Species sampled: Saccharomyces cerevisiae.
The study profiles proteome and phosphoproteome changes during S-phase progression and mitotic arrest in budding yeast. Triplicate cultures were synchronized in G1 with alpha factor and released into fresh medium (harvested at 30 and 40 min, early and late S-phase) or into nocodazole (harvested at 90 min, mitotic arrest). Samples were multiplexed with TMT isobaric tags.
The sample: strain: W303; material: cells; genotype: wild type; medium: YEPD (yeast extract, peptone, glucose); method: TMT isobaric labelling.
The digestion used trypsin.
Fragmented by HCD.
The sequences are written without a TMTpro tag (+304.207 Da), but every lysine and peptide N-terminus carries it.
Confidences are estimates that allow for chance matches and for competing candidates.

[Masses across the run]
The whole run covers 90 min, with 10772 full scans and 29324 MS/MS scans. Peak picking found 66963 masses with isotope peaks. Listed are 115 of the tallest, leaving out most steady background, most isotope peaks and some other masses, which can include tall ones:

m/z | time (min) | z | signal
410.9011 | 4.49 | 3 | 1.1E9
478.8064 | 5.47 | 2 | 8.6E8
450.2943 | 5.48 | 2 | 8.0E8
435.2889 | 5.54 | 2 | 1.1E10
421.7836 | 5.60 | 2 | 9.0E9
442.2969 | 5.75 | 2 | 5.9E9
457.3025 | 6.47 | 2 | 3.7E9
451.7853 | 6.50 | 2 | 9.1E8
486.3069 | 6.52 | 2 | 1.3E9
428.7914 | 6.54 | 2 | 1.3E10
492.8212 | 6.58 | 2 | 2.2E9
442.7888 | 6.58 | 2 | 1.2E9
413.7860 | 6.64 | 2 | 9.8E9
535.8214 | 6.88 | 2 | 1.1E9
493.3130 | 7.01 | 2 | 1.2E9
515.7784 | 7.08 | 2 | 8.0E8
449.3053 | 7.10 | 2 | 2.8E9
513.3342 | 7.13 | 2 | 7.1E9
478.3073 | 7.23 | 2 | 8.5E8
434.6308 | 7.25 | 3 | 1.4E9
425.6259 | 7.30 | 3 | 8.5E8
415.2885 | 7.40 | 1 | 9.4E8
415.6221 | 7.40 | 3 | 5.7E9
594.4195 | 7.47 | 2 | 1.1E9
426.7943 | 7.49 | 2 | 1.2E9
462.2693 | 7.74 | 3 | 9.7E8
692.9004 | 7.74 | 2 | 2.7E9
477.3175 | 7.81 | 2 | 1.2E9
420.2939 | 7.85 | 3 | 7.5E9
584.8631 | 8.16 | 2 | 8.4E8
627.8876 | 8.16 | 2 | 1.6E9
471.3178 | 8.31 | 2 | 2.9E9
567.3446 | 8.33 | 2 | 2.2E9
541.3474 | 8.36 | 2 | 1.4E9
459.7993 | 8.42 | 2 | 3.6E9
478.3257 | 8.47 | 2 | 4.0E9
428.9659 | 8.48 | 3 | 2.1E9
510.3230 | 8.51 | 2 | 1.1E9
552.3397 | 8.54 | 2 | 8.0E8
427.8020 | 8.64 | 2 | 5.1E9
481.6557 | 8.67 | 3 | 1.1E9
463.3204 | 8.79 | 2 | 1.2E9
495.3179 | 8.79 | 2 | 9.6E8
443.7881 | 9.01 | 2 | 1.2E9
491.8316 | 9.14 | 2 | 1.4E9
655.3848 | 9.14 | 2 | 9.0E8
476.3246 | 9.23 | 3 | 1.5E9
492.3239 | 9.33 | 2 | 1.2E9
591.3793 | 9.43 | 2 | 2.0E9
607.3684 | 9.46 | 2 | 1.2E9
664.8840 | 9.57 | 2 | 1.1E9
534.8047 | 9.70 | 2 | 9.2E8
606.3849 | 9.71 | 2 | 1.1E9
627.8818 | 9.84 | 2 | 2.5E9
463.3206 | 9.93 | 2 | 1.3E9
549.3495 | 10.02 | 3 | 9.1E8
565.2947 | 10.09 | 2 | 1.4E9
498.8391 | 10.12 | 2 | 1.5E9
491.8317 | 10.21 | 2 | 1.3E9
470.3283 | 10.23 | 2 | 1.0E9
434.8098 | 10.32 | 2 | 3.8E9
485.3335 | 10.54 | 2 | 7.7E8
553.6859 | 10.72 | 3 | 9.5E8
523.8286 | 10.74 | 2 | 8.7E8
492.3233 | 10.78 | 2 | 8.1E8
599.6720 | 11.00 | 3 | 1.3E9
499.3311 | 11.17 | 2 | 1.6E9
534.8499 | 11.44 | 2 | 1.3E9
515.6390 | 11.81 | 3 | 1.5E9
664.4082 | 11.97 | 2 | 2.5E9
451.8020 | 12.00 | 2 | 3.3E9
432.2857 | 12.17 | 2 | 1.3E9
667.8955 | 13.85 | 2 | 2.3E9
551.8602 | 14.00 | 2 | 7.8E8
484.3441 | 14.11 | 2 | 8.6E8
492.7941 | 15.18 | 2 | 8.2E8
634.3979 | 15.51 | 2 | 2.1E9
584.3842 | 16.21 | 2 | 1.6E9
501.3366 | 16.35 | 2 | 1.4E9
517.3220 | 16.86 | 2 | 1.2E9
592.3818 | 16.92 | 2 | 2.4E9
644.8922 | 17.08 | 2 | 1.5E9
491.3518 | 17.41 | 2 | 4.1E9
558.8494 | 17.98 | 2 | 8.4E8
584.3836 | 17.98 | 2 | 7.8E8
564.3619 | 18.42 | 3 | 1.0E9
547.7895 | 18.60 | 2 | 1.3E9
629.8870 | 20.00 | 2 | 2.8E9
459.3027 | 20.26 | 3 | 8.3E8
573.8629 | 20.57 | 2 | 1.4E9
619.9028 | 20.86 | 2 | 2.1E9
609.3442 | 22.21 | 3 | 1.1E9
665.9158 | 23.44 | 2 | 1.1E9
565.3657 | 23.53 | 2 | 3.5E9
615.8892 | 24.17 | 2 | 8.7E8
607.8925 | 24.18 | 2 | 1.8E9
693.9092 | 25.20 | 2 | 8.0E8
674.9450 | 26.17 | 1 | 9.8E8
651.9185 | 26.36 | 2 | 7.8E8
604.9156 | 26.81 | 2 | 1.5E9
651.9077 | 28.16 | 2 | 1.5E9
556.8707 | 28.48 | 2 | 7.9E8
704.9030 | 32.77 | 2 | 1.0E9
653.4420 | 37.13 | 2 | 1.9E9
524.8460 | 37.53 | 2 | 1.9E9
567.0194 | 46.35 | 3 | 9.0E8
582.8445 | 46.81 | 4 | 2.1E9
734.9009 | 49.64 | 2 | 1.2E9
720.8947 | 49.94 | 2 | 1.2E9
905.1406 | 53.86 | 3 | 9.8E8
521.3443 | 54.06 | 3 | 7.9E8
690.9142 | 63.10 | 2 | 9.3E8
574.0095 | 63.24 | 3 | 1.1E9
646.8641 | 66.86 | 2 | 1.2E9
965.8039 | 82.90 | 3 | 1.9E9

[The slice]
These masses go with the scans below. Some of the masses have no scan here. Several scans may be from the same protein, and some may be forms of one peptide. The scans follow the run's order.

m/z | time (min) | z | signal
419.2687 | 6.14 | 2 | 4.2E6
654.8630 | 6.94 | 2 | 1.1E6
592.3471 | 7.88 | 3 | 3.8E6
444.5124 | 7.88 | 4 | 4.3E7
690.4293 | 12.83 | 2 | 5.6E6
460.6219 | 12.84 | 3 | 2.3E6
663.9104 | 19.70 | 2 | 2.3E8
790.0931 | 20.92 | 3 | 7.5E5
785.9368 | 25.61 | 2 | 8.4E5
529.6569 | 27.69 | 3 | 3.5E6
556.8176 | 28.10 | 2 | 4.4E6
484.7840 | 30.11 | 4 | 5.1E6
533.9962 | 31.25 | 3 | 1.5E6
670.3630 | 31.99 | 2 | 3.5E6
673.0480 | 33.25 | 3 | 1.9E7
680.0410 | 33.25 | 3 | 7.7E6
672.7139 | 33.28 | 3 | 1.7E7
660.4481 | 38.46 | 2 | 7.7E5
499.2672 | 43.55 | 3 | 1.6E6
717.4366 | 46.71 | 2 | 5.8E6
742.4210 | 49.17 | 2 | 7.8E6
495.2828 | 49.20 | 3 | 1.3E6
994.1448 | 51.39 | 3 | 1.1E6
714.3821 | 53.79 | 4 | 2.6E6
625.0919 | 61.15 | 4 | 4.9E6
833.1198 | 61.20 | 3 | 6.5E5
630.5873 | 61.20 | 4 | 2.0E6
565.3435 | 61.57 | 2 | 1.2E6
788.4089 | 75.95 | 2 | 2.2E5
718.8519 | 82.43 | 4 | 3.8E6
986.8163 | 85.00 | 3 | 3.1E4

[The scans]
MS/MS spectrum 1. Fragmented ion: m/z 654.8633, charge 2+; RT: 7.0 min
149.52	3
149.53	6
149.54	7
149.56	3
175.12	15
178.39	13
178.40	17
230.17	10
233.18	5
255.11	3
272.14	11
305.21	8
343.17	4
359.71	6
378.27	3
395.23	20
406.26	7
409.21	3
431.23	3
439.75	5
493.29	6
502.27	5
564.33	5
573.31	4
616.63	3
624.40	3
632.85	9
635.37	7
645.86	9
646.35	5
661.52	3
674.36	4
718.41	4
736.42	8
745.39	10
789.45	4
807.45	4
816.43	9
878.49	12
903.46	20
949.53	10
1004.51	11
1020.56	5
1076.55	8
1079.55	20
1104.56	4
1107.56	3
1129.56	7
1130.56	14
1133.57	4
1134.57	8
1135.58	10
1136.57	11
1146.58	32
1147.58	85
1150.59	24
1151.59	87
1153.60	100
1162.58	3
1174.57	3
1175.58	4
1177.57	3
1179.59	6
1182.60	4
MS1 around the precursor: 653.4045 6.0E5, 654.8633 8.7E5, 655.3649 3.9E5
Ions assigned: 175.12 -> y1 +R, 431.23 -> y4 +AAN, 502.27 -> y5 +A, 573.31 -> y6 +A, 674.36 -> y7 +T, 745.39 -> y8 +A, 816.43 -> y9 +A, 903.46 -> y10 +S, 406.26 -> b1 +T, 493.29 -> b2 +S, 564.33 -> b3 +A, 635.37 -> b4 +A, 736.42 -> b5 +T, 807.45 -> b6 +A, 878.49 -> b7 +A, 949.53 -> b8 +A, 1020.56 -> b9 +A, 272.14 -> y2-NH3, 343.17 -> y3-NH3, 718.41 -> b5-H2O, 789.45 -> b6-H2O, 378.27 -> a1, 645.86 -> precursor-H2O++, 646.35 -> precursor-NH3++, 305.21 -> cleaved tag
Matches:
1) TSAATAAAANR (confidence 99%)

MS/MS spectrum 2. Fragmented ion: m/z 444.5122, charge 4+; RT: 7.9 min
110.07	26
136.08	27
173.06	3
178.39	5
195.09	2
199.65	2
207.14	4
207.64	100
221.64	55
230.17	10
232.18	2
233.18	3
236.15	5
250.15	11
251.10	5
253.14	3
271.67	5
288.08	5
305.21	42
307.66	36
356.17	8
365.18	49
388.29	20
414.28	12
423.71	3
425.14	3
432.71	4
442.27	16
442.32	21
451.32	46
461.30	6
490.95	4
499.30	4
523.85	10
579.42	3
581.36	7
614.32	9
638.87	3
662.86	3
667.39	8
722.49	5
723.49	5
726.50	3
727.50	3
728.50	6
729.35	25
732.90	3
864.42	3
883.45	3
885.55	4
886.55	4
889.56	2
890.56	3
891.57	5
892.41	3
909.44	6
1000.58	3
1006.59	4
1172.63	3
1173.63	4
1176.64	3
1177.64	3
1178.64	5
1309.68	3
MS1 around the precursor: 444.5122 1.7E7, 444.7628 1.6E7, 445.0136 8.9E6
Ions assigned: 451.32 -> y1 +K, 442.32 -> y2++ +K, 523.85 -> y3++ +Y, 581.36 -> y4++ +D, 638.87 -> y5++ +D, 667.39 -> y6++ +G, 442.27 -> b1 +H, 221.64 -> b1++, 499.30 -> b2 +G, 250.15 -> b2++, 614.32 -> b3 +D, 307.66 -> b3++, 729.35 -> b4 +D, 365.18 -> b4++, 892.41 -> b5 +Y, 662.86 -> b6++ +K, 356.17 -> b4-H2O++, 414.28 -> a1, 864.42 -> a5, 173.06 -> internal-GD, 288.08 -> internal-GDD, 110.07 -> H immonium, 136.08 -> Y immonium, 305.21 -> cleaved tag
Matches:
1) HGDDYKK (confidence 99%)

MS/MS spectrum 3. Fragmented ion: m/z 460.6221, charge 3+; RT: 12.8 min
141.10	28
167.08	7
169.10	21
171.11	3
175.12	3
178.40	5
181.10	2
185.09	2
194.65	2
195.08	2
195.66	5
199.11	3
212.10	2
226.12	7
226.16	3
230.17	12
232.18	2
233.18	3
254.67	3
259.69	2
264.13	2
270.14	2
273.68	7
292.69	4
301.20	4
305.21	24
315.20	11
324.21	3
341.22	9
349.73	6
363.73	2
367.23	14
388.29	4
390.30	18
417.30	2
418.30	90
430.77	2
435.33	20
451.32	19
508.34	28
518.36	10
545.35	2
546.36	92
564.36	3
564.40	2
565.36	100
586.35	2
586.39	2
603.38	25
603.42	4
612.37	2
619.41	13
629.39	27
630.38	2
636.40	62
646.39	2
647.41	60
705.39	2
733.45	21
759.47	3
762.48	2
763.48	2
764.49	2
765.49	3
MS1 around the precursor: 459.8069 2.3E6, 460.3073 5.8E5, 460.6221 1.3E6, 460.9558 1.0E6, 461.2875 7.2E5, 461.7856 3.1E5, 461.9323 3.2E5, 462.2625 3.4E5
Ions assigned: 451.32 -> y1 +K, 226.16 -> y1++, 508.34 -> y2 +G, 254.67 -> y2++, 565.36 -> y3 +G, 636.40 -> y4 +A, 733.45 -> y5 +P, 367.23 -> y5++, 418.30 -> b1 +L, 546.36 -> b2 +Q, 647.41 -> b3 +T, 629.39 -> b3-H2O, 630.38 -> b3-NH3, 390.30 -> a1, 518.36 -> a2, 619.41 -> a3, 141.10 -> internal-PA-CO, 169.10 -> internal-PA, 171.11 -> internal-TP-CO, 181.10 -> internal-TP-H2O, 199.11 -> internal-TP, 226.12 -> internal-PAG, 270.14 -> internal-TPA, 305.21 -> cleaved tag
Matches:
1) LQTPAGGK (confidence 99%)

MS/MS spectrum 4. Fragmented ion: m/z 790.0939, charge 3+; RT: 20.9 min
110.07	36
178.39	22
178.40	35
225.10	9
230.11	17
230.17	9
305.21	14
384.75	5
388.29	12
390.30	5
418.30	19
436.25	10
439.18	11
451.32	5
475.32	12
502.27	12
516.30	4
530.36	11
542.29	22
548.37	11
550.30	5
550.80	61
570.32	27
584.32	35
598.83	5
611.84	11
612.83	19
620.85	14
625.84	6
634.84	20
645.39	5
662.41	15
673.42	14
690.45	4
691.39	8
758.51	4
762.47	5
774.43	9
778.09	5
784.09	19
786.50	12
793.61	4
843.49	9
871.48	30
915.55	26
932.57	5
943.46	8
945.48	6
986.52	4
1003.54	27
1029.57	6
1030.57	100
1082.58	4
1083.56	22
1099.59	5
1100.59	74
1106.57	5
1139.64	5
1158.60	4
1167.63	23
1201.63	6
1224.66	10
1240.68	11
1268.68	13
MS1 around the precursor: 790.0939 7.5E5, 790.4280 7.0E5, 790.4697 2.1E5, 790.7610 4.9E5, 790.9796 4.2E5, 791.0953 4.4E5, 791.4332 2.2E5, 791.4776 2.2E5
Ions assigned: 230.11 -> y2 +PN, 662.41 -> y3 +K, 1003.54 -> y6 +PED, 502.27 -> y6++, 1100.59 -> y7 +P, 550.80 -> y7++, 1201.63 -> y8 +T, 418.30 -> b1 +L, 475.32 -> b2 +G, 673.42 -> b4 +PT, 786.50 -> b5 +L, 915.55 -> b6 +E, 1030.57 -> b7 +D, 1167.63 -> b8 +H, 584.32 -> b8++, 1268.68 -> b9 +T, 634.84 -> b9++, 645.39 -> y3-NH3, 986.52 -> y6-NH3, 1082.58 -> y7-H2O, 1083.56 -> y7-NH3, 542.29 -> y7-NH3++, 625.84 -> b9-H2O++, 390.30 -> a1, 758.51 -> a5, 1139.64 -> a8, 1240.68 -> a9, 784.09 -> precursor-H2O+++, 439.18 -> internal-PPED, 530.36 -> internal-KP, 774.43 -> internal-PEDK, 871.48 -> internal-PPEDK, 110.07 -> H immonium, 305.21 -> cleaved tag
Matches:
1) LGPTLEDHTPPEDKPN (confidence 99%)

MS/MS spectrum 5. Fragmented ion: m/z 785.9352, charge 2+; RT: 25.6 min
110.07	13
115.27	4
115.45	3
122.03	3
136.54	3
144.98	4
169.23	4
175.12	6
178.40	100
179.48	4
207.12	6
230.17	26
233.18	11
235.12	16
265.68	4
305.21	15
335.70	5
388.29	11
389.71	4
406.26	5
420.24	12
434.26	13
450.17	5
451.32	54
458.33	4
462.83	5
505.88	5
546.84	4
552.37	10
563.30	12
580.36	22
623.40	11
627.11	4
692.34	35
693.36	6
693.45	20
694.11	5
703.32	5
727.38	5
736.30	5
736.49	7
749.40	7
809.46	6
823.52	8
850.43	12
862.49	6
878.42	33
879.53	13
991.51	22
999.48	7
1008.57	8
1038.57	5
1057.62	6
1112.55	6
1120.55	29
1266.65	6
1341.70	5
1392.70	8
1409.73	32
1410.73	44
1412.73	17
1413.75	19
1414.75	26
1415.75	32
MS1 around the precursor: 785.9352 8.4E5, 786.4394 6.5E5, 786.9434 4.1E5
Ions assigned: 451.32 -> y1 +K, 580.36 -> y2 +E, 693.45 -> y3 +L, 879.53 -> y4 +W, 1008.57 -> y5 +E, 434.26 -> b1 +E, 563.30 -> b2 +E, 692.34 -> b3 +E, 878.42 -> b4 +W, 991.51 -> b5 +L, 1120.55 -> b6 +E, 406.26 -> a1, 850.43 -> a4, 305.21 -> cleaved tag
Matches:
1) EEEWLEK (confidence 99%)

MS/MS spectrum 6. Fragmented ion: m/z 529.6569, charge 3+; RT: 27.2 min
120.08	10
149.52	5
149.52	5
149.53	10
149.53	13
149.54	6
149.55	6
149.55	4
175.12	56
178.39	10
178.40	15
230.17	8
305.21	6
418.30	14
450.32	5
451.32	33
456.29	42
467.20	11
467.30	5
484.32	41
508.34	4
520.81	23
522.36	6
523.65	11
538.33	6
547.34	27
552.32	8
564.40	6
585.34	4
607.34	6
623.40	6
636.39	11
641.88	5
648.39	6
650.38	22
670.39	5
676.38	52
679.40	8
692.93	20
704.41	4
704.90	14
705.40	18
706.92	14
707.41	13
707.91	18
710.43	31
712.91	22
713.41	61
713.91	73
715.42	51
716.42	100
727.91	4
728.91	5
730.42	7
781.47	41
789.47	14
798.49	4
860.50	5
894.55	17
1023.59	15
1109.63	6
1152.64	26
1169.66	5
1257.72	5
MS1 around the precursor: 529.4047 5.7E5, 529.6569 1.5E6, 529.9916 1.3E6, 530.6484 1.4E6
Ions assigned: 175.12 -> y1 +R, 484.32 -> y4 +PVI, 798.49 -> y7 +ASR, 456.29 -> y8++ +L, 520.81 -> y9++ +E, 1169.66 -> y10 +E, 585.34 -> y10++, 418.30 -> b1 +L, 547.34 -> b2 +E, 676.38 -> b3 +E, 789.47 -> b4 +L, 860.50 -> b5 +A, 552.32 -> b7++ +SR, 650.38 -> b9++ +PV, 706.92 -> b10++ +I, 467.30 -> y4-NH3, 623.40 -> y5-NH3, 710.43 -> y6-NH3, 781.47 -> y7-NH3, 894.55 -> y8-NH3, 1023.59 -> y9-NH3, 1152.64 -> y10-NH3, 641.88 -> b9-NH3++, 648.39 -> a3, 523.65 -> precursor-H2O+++, 305.21 -> cleaved tag
Matches:
1) LEELASRPVIR (confidence 99%)

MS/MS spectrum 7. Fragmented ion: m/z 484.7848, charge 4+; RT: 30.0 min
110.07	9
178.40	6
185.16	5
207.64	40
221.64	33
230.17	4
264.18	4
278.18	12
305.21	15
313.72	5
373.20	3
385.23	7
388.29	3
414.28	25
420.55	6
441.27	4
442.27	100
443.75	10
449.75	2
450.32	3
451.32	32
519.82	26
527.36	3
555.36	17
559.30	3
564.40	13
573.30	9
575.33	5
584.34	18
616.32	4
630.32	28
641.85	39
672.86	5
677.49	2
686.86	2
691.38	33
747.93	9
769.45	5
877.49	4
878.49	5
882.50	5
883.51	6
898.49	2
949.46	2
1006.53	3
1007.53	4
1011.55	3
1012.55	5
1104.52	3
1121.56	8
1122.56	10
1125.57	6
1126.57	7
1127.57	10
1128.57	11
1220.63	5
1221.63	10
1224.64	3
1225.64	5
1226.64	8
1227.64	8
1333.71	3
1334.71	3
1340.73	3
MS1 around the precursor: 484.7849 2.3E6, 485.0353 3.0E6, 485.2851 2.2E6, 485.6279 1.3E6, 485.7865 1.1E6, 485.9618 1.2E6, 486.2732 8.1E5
Ions assigned: nothing assigned
Matches: no reliable match

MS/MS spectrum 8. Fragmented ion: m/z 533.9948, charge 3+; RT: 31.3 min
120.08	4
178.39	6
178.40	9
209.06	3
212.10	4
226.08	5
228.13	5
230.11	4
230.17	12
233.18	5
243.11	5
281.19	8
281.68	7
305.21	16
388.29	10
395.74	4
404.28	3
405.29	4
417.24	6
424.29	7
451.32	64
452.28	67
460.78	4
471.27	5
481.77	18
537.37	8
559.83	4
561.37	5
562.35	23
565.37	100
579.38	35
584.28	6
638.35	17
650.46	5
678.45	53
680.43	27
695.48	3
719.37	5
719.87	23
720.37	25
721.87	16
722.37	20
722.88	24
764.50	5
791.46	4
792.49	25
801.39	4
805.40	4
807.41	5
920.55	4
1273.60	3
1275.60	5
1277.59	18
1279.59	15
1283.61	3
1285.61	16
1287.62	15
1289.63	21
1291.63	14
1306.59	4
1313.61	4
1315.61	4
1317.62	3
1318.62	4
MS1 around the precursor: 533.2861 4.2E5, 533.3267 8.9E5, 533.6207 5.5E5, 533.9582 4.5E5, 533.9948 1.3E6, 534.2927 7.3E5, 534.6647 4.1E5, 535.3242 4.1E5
Ions assigned: 451.32 -> y1 +K, 579.38 -> y2 +Q, 680.43 -> y3 +T, 452.28 -> b1 +F, 565.37 -> b2 +I, 678.45 -> b3 +L, 792.49 -> b4 +N, 920.55 -> b5 +Q, 561.37 -> y2-H2O, 562.35 -> y2-NH3, 281.68 -> y2-NH3++, 791.46 -> y4-NH3, 395.74 -> y4-H2O++, 424.29 -> a1, 537.37 -> a2, 650.46 -> a3, 764.50 -> a4, 212.10 -> internal-QT-H2O, 228.13 -> internal-LN, 230.11 -> internal-QT, 243.11 -> internal-NQ, 120.08 -> F immonium, 305.21 -> cleaved tag
Matches:
1) FILNQTQK (confidence 99%)

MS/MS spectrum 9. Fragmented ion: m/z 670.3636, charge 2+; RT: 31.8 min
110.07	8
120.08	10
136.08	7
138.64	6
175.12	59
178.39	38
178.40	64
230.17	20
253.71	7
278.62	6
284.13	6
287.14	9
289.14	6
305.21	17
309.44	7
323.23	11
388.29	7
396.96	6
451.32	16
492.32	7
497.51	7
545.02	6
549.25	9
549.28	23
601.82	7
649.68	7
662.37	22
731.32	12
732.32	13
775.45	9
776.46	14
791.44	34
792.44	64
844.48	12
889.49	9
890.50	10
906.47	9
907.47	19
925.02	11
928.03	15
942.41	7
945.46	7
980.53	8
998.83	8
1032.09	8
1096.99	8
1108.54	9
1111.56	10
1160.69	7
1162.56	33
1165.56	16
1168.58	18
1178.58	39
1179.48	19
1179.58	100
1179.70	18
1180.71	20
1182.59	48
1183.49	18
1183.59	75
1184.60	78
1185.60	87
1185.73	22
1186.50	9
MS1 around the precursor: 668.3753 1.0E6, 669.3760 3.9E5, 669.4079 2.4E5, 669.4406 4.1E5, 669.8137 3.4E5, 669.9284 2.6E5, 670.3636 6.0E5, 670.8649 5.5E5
Ions assigned: 175.12 -> y1 +R, 791.44 -> y6, 906.47 -> y7 +D, 549.28 -> b2 +ED, 662.37 -> b3 +L, 775.45 -> b4 +L, 889.49 -> b5 +N, 287.14 -> y2-NH3, 120.08 -> F immonium, 305.21 -> cleaved tag, 890.50 -> b5 iso1
Matches:
1) EDLLNFER (confidence 85%)

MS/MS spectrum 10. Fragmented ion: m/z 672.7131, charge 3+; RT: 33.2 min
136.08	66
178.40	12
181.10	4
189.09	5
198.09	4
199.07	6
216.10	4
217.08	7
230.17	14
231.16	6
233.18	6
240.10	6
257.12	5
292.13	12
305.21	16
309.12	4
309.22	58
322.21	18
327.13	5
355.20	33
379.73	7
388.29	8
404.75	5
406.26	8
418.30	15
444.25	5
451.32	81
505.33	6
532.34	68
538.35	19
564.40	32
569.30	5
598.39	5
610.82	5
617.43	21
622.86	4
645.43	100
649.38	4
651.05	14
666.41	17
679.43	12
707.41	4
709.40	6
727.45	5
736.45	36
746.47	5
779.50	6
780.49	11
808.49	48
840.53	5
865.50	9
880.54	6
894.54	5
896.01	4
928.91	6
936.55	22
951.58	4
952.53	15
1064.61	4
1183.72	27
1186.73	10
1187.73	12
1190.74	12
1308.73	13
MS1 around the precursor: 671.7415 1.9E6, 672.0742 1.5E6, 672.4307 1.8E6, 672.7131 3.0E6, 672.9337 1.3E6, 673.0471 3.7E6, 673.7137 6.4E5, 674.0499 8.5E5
Ions assigned: 451.32 -> y1 +K, 564.40 -> y2 +L, 679.43 -> y3 +D, 736.45 -> y4 +G, 865.50 -> y5 +E, 952.53 -> y6 +S, 418.30 -> b1 +L, 532.34 -> b2 +N, 645.43 -> b3 +I, 808.49 -> b4 +Y, 936.55 -> b5 +Q, 1064.61 -> b6 +Q, 617.43 -> a3, 780.49 -> a4, 189.09 -> internal-SE-CO, 198.09 -> internal-QS-H2O, 199.07 -> internal-SE-H2O, 216.10 -> internal-QS, 217.08 -> internal-SE, 257.12 -> internal-QQ, 292.13 -> internal-YQ, 136.08 -> Y immonium, 305.21 -> cleaved tag
Matches:
1) LNIYQQSEGDLK (confidence 99%)

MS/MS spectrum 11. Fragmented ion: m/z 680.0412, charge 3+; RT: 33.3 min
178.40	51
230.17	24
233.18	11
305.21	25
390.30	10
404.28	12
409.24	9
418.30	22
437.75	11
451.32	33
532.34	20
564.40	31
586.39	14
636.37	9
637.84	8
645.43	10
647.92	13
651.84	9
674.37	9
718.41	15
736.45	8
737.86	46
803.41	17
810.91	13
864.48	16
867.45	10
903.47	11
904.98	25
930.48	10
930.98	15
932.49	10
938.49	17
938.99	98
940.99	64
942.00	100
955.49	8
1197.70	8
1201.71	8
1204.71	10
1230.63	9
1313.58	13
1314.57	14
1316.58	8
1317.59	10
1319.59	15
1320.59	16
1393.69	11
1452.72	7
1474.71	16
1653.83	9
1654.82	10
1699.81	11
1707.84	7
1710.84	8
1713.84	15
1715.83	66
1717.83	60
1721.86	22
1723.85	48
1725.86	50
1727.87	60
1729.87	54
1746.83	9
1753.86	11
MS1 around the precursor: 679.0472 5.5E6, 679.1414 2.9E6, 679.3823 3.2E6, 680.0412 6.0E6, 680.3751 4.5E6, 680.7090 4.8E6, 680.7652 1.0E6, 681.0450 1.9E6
Ions assigned: 451.32 -> y1 +K, 564.40 -> y2 +L, 736.45 -> y4 +GD, 1230.63 -> y8, 1393.69 -> y9 +Y, 810.91 -> y11++ +NI, 418.30 -> b1 +L, 532.34 -> b2 +N, 645.43 -> b3 +I, 1474.71 -> b10, 390.30 -> a1, 674.37 -> precursor-NH3+++, 305.21 -> cleaved tag
Matches:
1) LNIYQQSEGDLK and a sodium ion in place of a proton (+21.982 Da), position not fixed by the fragments (confidence 40%)

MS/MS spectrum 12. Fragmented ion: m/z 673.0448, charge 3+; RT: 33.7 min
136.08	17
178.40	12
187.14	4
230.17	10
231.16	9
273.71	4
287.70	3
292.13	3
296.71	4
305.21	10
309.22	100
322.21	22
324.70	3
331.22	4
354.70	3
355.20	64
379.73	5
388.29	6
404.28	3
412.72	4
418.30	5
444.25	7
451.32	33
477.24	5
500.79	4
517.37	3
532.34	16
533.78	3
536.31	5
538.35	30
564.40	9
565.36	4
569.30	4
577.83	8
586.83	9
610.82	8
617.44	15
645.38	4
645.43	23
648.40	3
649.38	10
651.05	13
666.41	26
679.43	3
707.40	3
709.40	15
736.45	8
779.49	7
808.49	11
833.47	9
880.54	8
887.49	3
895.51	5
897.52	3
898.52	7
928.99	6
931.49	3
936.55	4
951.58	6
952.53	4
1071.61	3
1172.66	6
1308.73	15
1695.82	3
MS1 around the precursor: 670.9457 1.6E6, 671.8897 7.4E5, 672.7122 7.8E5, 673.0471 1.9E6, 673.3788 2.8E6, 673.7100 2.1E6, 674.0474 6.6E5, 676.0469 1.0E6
Ions assigned: 451.32 -> y1 +K, 564.40 -> y2 +L, 679.43 -> y3 +D, 736.45 -> y4 +G, 952.53 -> y6 +SE, 418.30 -> b1 +L, 532.34 -> b2 +N, 645.43 -> b3 +I, 808.49 -> b4 +Y, 936.55 -> b5 +Q, 136.08 -> Y immonium, 305.21 -> cleaved tag
Matches:
1) LNIYQQSEGDLK via the M+1 peak (confidence 75%)
2) LNIYQQ(+0.98)SEGDLK (confidence 10%)

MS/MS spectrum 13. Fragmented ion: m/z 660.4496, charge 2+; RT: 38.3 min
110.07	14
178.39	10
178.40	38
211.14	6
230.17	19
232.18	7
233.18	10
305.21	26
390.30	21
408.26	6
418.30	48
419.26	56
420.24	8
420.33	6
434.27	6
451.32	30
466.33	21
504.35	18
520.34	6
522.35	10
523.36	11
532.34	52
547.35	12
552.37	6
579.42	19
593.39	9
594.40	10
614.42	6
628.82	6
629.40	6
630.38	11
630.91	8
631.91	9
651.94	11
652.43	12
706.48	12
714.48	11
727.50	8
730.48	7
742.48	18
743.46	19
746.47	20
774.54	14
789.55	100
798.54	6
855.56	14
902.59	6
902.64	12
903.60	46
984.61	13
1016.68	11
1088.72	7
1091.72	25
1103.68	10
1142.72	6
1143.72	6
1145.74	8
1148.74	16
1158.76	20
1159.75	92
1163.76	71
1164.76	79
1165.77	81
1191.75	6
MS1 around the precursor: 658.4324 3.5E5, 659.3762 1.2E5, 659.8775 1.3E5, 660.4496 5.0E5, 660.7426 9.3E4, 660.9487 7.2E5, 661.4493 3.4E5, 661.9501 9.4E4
Ions assigned: 451.32 -> y1 +K, 522.35 -> y2 +A, 593.39 -> y3 +A, 706.48 -> y4 +I, 418.30 -> b1 +L, 614.42 -> b3 +PV, 727.50 -> b4 +I, 798.54 -> b5 +A, 504.35 -> y2-H2O, 390.30 -> a1, 651.94 -> precursor-NH3++, 305.21 -> cleaved tag, 652.43 -> precursor-NH3++ iso1
Matches:
1) LPVIAAK (confidence 90%)

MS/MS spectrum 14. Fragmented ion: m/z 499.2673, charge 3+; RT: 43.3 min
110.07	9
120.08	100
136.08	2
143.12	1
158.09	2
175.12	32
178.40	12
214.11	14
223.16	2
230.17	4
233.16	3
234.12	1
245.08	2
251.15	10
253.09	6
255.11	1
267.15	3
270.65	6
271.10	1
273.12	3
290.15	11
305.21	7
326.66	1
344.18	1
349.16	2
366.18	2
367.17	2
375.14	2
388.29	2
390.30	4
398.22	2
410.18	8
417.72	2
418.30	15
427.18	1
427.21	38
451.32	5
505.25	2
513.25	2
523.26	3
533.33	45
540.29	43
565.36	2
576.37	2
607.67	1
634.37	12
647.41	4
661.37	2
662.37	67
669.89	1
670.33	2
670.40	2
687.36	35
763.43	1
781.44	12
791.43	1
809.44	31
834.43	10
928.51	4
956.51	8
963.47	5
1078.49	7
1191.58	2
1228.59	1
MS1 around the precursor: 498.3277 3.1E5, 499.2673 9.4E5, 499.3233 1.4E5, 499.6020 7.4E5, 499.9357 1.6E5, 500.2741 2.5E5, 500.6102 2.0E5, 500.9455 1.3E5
Ions assigned: 175.12 -> y1 +R, 290.15 -> y2 +D, 427.21 -> y3 +H, 214.11 -> y3++, 540.29 -> y4 +L, 270.65 -> y4++, 687.36 -> y5 +F, 344.18 -> y5++, 834.43 -> y6 +F, 417.72 -> y6++, 963.47 -> y7 +E, 1078.49 -> y8 +D, 418.30 -> b1 +L, 533.33 -> b2 +D, 662.37 -> b3 +E, 809.44 -> b4 +F, 956.51 -> b5 +F, 158.09 -> y1-NH3, 273.12 -> y2-NH3, 410.18 -> y3-NH3, 523.26 -> y4-NH3, 670.33 -> y5-NH3, 791.43 -> b4-H2O, 390.30 -> a1, 634.37 -> a3, 781.44 -> a4, 928.51 -> a5, 223.16 -> internal-LH-CO, 245.08 -> internal-DE, 251.15 -> internal-LH, 253.09 -> internal-HD, 366.18 -> internal-LHD, 398.22 -> internal-FLH, 513.25 -> internal-FLHD, 110.07 -> H immonium, 120.08 -> F immonium, 305.21 -> cleaved tag
Matches:
1) LDEFFLHDR (confidence 99%)

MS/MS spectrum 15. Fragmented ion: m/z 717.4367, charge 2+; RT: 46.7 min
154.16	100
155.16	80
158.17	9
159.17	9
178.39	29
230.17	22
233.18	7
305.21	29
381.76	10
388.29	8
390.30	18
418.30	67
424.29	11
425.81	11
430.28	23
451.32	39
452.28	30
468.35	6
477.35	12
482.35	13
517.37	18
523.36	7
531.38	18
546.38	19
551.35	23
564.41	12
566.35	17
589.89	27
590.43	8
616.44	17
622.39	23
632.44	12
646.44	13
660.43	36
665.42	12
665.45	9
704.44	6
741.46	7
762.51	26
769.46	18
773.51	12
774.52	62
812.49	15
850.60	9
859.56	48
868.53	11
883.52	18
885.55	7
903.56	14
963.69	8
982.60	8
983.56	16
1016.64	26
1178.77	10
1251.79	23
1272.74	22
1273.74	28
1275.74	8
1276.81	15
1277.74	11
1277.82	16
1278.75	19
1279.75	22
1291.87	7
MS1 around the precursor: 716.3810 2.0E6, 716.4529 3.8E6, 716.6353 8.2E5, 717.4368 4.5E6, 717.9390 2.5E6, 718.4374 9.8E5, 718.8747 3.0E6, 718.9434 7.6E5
Ions assigned: 451.32 -> y1 +K, 566.35 -> y2 +D, 665.42 -> y3 +V, 812.49 -> y4 +F, 883.52 -> y5 +A, 982.60 -> y6 +V, 452.28 -> b1 +F, 551.35 -> b2 +V, 622.39 -> b3 +A, 769.46 -> b4 +F, 868.53 -> b5 +V, 983.56 -> b6 +D, 424.29 -> a1, 523.36 -> a2, 741.46 -> a4, 305.21 -> cleaved tag
Matches:
1) FVAFVDK (confidence 99%)

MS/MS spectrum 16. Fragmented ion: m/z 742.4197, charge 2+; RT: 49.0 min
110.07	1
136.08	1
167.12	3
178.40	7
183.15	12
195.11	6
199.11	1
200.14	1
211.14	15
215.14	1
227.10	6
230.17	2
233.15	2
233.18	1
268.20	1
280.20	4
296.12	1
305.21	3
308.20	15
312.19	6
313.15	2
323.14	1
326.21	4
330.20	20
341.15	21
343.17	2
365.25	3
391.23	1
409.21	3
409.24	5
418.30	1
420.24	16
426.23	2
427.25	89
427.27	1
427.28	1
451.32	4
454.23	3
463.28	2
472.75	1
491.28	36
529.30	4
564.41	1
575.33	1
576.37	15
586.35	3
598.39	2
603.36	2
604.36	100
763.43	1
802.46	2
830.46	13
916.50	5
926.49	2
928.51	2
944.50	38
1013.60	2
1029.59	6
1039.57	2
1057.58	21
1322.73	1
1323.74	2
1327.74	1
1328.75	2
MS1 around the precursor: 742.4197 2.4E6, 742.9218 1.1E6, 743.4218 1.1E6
Ions assigned: 233.15 -> y2 +LT, 330.20 -> y3 +P, 427.25 -> y4 +P, 420.24 -> b1 +D, 491.28 -> b2 +A, 604.36 -> b3 +I, 830.46 -> b5 +PE, 944.50 -> b6 +N, 1057.58 -> b7 +L, 215.14 -> y2-H2O, 312.19 -> y3-H2O, 409.24 -> y4-H2O, 586.35 -> b3-H2O, 926.49 -> b6-H2O, 1039.57 -> b7-H2O, 463.28 -> a2, 576.37 -> a3, 802.46 -> a5, 916.50 -> a6, 1029.59 -> a7, 167.12 -> internal-PP-CO, 183.15 -> internal-IP-CO, 195.11 -> internal-PP, 199.11 -> internal-PE-CO, 211.14 -> internal-IP, 227.10 -> internal-PE, 308.20 -> internal-LPP, 323.14 -> internal-PEN-H2O, 341.15 -> internal-PEN, 454.23 -> internal-IPEN, 305.21 -> cleaved tag
Matches:
1) DAIPENLPPLT (confidence 99%)

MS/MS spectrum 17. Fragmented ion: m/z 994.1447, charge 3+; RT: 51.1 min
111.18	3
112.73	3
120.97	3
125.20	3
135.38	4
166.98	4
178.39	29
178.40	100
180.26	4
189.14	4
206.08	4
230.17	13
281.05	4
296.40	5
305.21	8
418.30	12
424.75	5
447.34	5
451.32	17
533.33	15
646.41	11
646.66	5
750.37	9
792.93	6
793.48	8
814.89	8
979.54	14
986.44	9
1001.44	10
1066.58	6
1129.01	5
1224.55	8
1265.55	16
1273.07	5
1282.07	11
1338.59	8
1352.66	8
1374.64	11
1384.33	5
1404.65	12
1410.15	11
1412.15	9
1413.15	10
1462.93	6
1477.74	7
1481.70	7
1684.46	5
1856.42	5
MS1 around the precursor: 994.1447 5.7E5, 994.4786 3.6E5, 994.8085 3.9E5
Ions assigned: 451.32 -> y1 +K, 1066.58 -> y8, 750.37 -> y12++, 814.89 -> y13++ +E, 1001.44 -> y16++ +EED, 1224.55 -> y20++, 1282.07 -> y21++ +D, 418.30 -> b1 +L, 533.33 -> b2 +D, 646.41 -> b3 +L, 793.48 -> b4 +F, 979.54 -> b6 +AD, 1352.66 -> b9 +EED, 1481.70 -> b10 +E, 1273.07 -> y21-H2O++, 305.21 -> cleaved tag
Matches:
1) LDLFADEEDEPNAEGVGEASDK plus a sodium ion in place of a proton (+21.982 Da), site not determined (confidence 40%)

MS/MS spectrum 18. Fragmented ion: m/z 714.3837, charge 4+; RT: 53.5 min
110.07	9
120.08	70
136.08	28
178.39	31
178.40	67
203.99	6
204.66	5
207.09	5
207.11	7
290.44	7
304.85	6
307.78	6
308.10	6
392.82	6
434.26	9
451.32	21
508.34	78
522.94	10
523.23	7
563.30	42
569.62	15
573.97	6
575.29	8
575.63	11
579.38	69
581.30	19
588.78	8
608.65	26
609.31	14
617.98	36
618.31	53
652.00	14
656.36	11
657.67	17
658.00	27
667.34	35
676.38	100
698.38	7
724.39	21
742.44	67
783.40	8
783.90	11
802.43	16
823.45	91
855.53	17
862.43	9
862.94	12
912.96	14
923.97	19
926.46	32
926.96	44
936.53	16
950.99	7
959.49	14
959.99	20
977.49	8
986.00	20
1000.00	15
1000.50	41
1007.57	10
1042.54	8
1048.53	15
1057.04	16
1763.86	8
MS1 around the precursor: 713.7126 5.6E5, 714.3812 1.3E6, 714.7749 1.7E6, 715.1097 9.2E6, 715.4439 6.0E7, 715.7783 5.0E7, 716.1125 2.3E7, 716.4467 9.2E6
Ions assigned: nothing assigned
Matches: unidentified

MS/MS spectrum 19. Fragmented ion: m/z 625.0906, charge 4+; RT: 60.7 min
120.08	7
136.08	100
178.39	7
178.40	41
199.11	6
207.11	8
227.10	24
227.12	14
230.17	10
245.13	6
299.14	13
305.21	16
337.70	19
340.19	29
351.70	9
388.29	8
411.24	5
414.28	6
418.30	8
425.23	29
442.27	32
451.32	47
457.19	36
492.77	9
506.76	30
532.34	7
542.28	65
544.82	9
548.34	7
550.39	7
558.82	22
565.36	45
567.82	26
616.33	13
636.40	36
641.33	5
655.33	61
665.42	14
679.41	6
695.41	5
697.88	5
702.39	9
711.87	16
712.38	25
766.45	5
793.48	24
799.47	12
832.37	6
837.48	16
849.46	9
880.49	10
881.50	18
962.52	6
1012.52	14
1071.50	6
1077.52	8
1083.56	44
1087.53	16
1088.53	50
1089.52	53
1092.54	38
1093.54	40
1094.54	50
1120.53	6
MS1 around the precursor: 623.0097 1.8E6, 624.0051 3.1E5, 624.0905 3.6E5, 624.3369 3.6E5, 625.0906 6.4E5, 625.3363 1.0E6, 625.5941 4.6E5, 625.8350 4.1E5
Ions assigned: 451.32 -> y1 +K, 565.36 -> y2 +N, 636.40 -> y3 +A, 799.47 -> y4 +Y, 962.52 -> y5 +Y, 442.27 -> b1 +H, 702.39 -> b3 +PY, 351.70 -> b3++, 849.46 -> b4 +F, 425.23 -> b4++, 1012.52 -> b5 +Y, 506.76 -> b5++, 1083.56 -> b6 +A, 542.28 -> b6++, 655.33 -> b8++ +PE, 711.87 -> b9++ +L, 548.34 -> y2-NH3, 414.28 -> a1, 199.11 -> internal-PE-CO, 227.10 -> internal-PE, 340.19 -> internal-PEL, 120.08 -> F immonium, 136.08 -> Y immonium, 305.21 -> cleaved tag, 712.38 -> b9++ iso1
Matches:
1) HPYFYAPELLYYANK (confidence 99%)

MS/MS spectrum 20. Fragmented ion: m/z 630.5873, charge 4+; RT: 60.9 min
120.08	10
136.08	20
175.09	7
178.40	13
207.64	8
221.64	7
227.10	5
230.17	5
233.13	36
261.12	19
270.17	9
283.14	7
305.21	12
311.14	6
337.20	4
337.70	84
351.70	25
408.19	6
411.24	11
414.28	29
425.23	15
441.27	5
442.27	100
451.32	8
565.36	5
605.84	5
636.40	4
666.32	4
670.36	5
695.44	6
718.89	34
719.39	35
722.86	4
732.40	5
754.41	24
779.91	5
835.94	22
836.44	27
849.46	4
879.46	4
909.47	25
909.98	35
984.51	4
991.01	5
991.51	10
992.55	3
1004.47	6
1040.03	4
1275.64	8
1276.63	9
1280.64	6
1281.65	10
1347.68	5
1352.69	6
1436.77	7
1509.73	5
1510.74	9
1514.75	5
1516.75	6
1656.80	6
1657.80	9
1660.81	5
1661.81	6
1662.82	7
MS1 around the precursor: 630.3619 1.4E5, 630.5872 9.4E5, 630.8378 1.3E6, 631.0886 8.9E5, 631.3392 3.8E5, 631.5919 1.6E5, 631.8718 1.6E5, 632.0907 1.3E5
Against scan 19, the neutral mass is about 21.99 Da heavier. The peaks in common include scan 19's b1, b3++, b4, b4++, y1, y2 and y3. Shifted by that mass, divided by the ion's charge: that scan's b8++ to 666.32, b9++ to 722.86.
Ions assigned: 451.32 -> y1 +K, 565.36 -> y2 +N, 636.40 -> y3 +A, 670.36 -> y8++, 1436.77 -> y9 +P, 718.89 -> y9++, 754.41 -> y10++ +A, 835.94 -> y11++ +Y, 909.47 -> y12++ +F, 991.01 -> y13++ +Y, 442.27 -> b1 +H, 221.64 -> b1++, 270.17 -> b2++ +P, 351.70 -> b3++ +Y, 849.46 -> b4 +F, 425.23 -> b4++, 666.32 -> b8++, 722.86 -> b9++ +L, 414.28 -> a1, 233.13 -> internal-PY-CO, 261.12 -> internal-PY, 283.14 -> internal-YF-CO, 311.14 -> internal-YF, 408.19 -> internal-PYF, 120.08 -> F immonium, 136.08 -> Y immonium, 305.21 -> cleaved tag, 719.39 -> y9++ iso1, 836.44 -> y11++ iso1, 909.98 -> y12++ iso1, 991.51 -> y13++ iso1
Matches:
1) HPYFYAPELLYYANK + a sodium ion in place of a proton (+21.982 Da) (site open) (confidence 90%)

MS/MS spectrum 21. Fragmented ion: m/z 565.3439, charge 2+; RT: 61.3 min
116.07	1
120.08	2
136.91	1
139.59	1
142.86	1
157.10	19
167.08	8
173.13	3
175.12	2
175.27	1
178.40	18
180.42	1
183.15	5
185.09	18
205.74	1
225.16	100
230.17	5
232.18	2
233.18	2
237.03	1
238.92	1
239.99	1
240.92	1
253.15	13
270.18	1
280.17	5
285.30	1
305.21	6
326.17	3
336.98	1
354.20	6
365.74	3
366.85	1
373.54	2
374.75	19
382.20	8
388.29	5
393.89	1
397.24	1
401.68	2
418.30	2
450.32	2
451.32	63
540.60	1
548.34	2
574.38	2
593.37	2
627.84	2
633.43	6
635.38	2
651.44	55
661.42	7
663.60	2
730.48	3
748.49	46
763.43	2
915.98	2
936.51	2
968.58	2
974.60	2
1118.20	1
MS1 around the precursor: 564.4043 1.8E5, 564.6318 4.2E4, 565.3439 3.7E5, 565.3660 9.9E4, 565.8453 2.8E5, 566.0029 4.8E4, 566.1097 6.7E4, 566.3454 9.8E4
Ions assigned: nothing assigned
Matches: not identified

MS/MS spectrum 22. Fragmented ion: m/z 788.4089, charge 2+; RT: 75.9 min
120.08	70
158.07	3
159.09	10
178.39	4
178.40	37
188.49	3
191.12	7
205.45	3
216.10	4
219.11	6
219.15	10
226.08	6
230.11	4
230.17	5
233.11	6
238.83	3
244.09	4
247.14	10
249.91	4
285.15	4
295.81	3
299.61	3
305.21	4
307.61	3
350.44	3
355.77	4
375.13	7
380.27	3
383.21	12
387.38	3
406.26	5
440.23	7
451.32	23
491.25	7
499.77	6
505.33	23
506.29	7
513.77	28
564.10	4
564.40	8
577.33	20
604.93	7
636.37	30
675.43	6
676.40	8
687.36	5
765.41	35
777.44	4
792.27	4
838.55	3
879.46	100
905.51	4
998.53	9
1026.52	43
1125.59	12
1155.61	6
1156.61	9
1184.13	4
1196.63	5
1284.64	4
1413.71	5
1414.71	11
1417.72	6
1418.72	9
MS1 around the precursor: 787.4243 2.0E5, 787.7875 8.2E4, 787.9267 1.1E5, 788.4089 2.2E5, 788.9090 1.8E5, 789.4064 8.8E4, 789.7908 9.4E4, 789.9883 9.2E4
Ions assigned: 233.11 -> y2 +VD, 406.26 -> b1 +T, 505.33 -> b2 +V, 636.37 -> b3 +M, 765.41 -> b4 +E, 879.46 -> b5 +N, 1026.52 -> b6 +F, 1125.59 -> b7 +V, 1196.63 -> b8 +A, 998.53 -> a6, 191.12 -> internal-AF-CO, 216.10 -> internal-EN-CO, 219.11 -> internal-AF, 219.15 -> internal-FV-CO, 226.08 -> internal-EN-H2O, 244.09 -> internal-EN, 247.14 -> internal-FV, 375.13 -> internal-MEN, 120.08 -> F immonium, 305.21 -> cleaved tag
Matches:
1) TVMENFVAFVD (confidence 99%)

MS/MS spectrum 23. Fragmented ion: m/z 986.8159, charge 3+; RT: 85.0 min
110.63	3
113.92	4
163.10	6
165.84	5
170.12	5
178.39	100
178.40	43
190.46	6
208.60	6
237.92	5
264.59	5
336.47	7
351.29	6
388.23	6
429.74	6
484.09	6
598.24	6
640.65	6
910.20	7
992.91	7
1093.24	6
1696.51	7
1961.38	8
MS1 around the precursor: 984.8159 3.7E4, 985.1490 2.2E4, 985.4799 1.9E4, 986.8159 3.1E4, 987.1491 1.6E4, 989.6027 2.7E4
Ions assigned: nothing assigned
Matches: no reliable match

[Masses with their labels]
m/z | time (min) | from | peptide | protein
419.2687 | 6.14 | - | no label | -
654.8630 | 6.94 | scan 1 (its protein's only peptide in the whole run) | TSAATAAAANR | AIM17 (rests on one peptide)
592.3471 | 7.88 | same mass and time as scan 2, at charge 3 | HGDDYKK | NOP16
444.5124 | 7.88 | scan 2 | HGDDYKK | NOP16
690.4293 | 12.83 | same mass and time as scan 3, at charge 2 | LQTPAGGK | NOP16
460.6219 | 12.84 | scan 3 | LQTPAGGK | NOP16
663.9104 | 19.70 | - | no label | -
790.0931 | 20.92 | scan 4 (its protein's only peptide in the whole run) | LGPTLEDHTPPEDKPN | QCR10 (rests on one peptide)
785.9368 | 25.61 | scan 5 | EEEWLEK | NOP16
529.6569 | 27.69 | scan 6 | LEELASRPVIR | NOP16
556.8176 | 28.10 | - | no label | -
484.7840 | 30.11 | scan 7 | no label | -
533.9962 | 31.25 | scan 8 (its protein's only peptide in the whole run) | FILNQTQK | NPL6 (rests on one peptide)
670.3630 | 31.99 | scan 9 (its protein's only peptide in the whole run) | EDLLNFER | CWC24 (rests on one peptide)
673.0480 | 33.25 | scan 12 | LNIYQQSEGDLK via the M+1 peak (uncertain) | NOP16
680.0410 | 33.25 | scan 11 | LNIYQQSEGDLK plus a sodium ion in place of a proton (+21.982 Da), site not determined (only a guess) | NOP16, if the peptide is right
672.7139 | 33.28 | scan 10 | LNIYQQSEGDLK | NOP16
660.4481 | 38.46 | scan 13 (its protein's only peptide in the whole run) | LPVIAAK | CIT2 (rests on one peptide)
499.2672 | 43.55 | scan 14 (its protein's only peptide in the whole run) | LDEFFLHDR | NTH1 (rests on one peptide)
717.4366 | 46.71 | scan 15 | FVAFVDK | ALB of Bos taurus, a contaminant
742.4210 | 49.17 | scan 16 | DAIPENLPPLT | ALB of Bos taurus, a contaminant
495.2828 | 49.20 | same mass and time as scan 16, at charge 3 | DAIPENLPPLT | ALB of Bos taurus, a contaminant
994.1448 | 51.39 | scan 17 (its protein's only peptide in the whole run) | LDLFADEEDEPNAEGVGEASDK + a sodium ion in place of a proton (+21.982 Da) (site open) (only a guess) | MPP10, if the peptide is right (rests on one peptide)
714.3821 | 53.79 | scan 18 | no label | -
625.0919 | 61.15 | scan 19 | HPYFYAPELLYYANK | ALB of Bos taurus, a contaminant
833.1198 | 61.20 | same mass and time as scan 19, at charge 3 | HPYFYAPELLYYANK | ALB of Bos taurus, a contaminant
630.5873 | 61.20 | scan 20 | HPYFYAPELLYYANK and a sodium ion in place of a proton (+21.982 Da), position not fixed by the fragments | ALB of Bos taurus, a contaminant
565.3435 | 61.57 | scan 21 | no label | -
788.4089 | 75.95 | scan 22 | TVMENFVAFVD | ALB of Bos taurus, a contaminant
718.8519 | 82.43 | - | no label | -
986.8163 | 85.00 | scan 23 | no label | -

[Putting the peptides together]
- Scans 2, 3, 5, 6, 10 and 12: 5 peptides of Nucleolar protein 16 (NOP16, P40007). These scans cover residues 59-66, 162-172, 181-187, 192-198 and 205-216 of its 231 residues. Scan 11 may belong here too.
- Scans 15, 16, 19, 20 and 22: 4 peptides of Albumin (ALB, P02769, Bos taurus), a common contaminant. These scans cover residues 169-183, 319-329 and 569-580 of its 607 residues.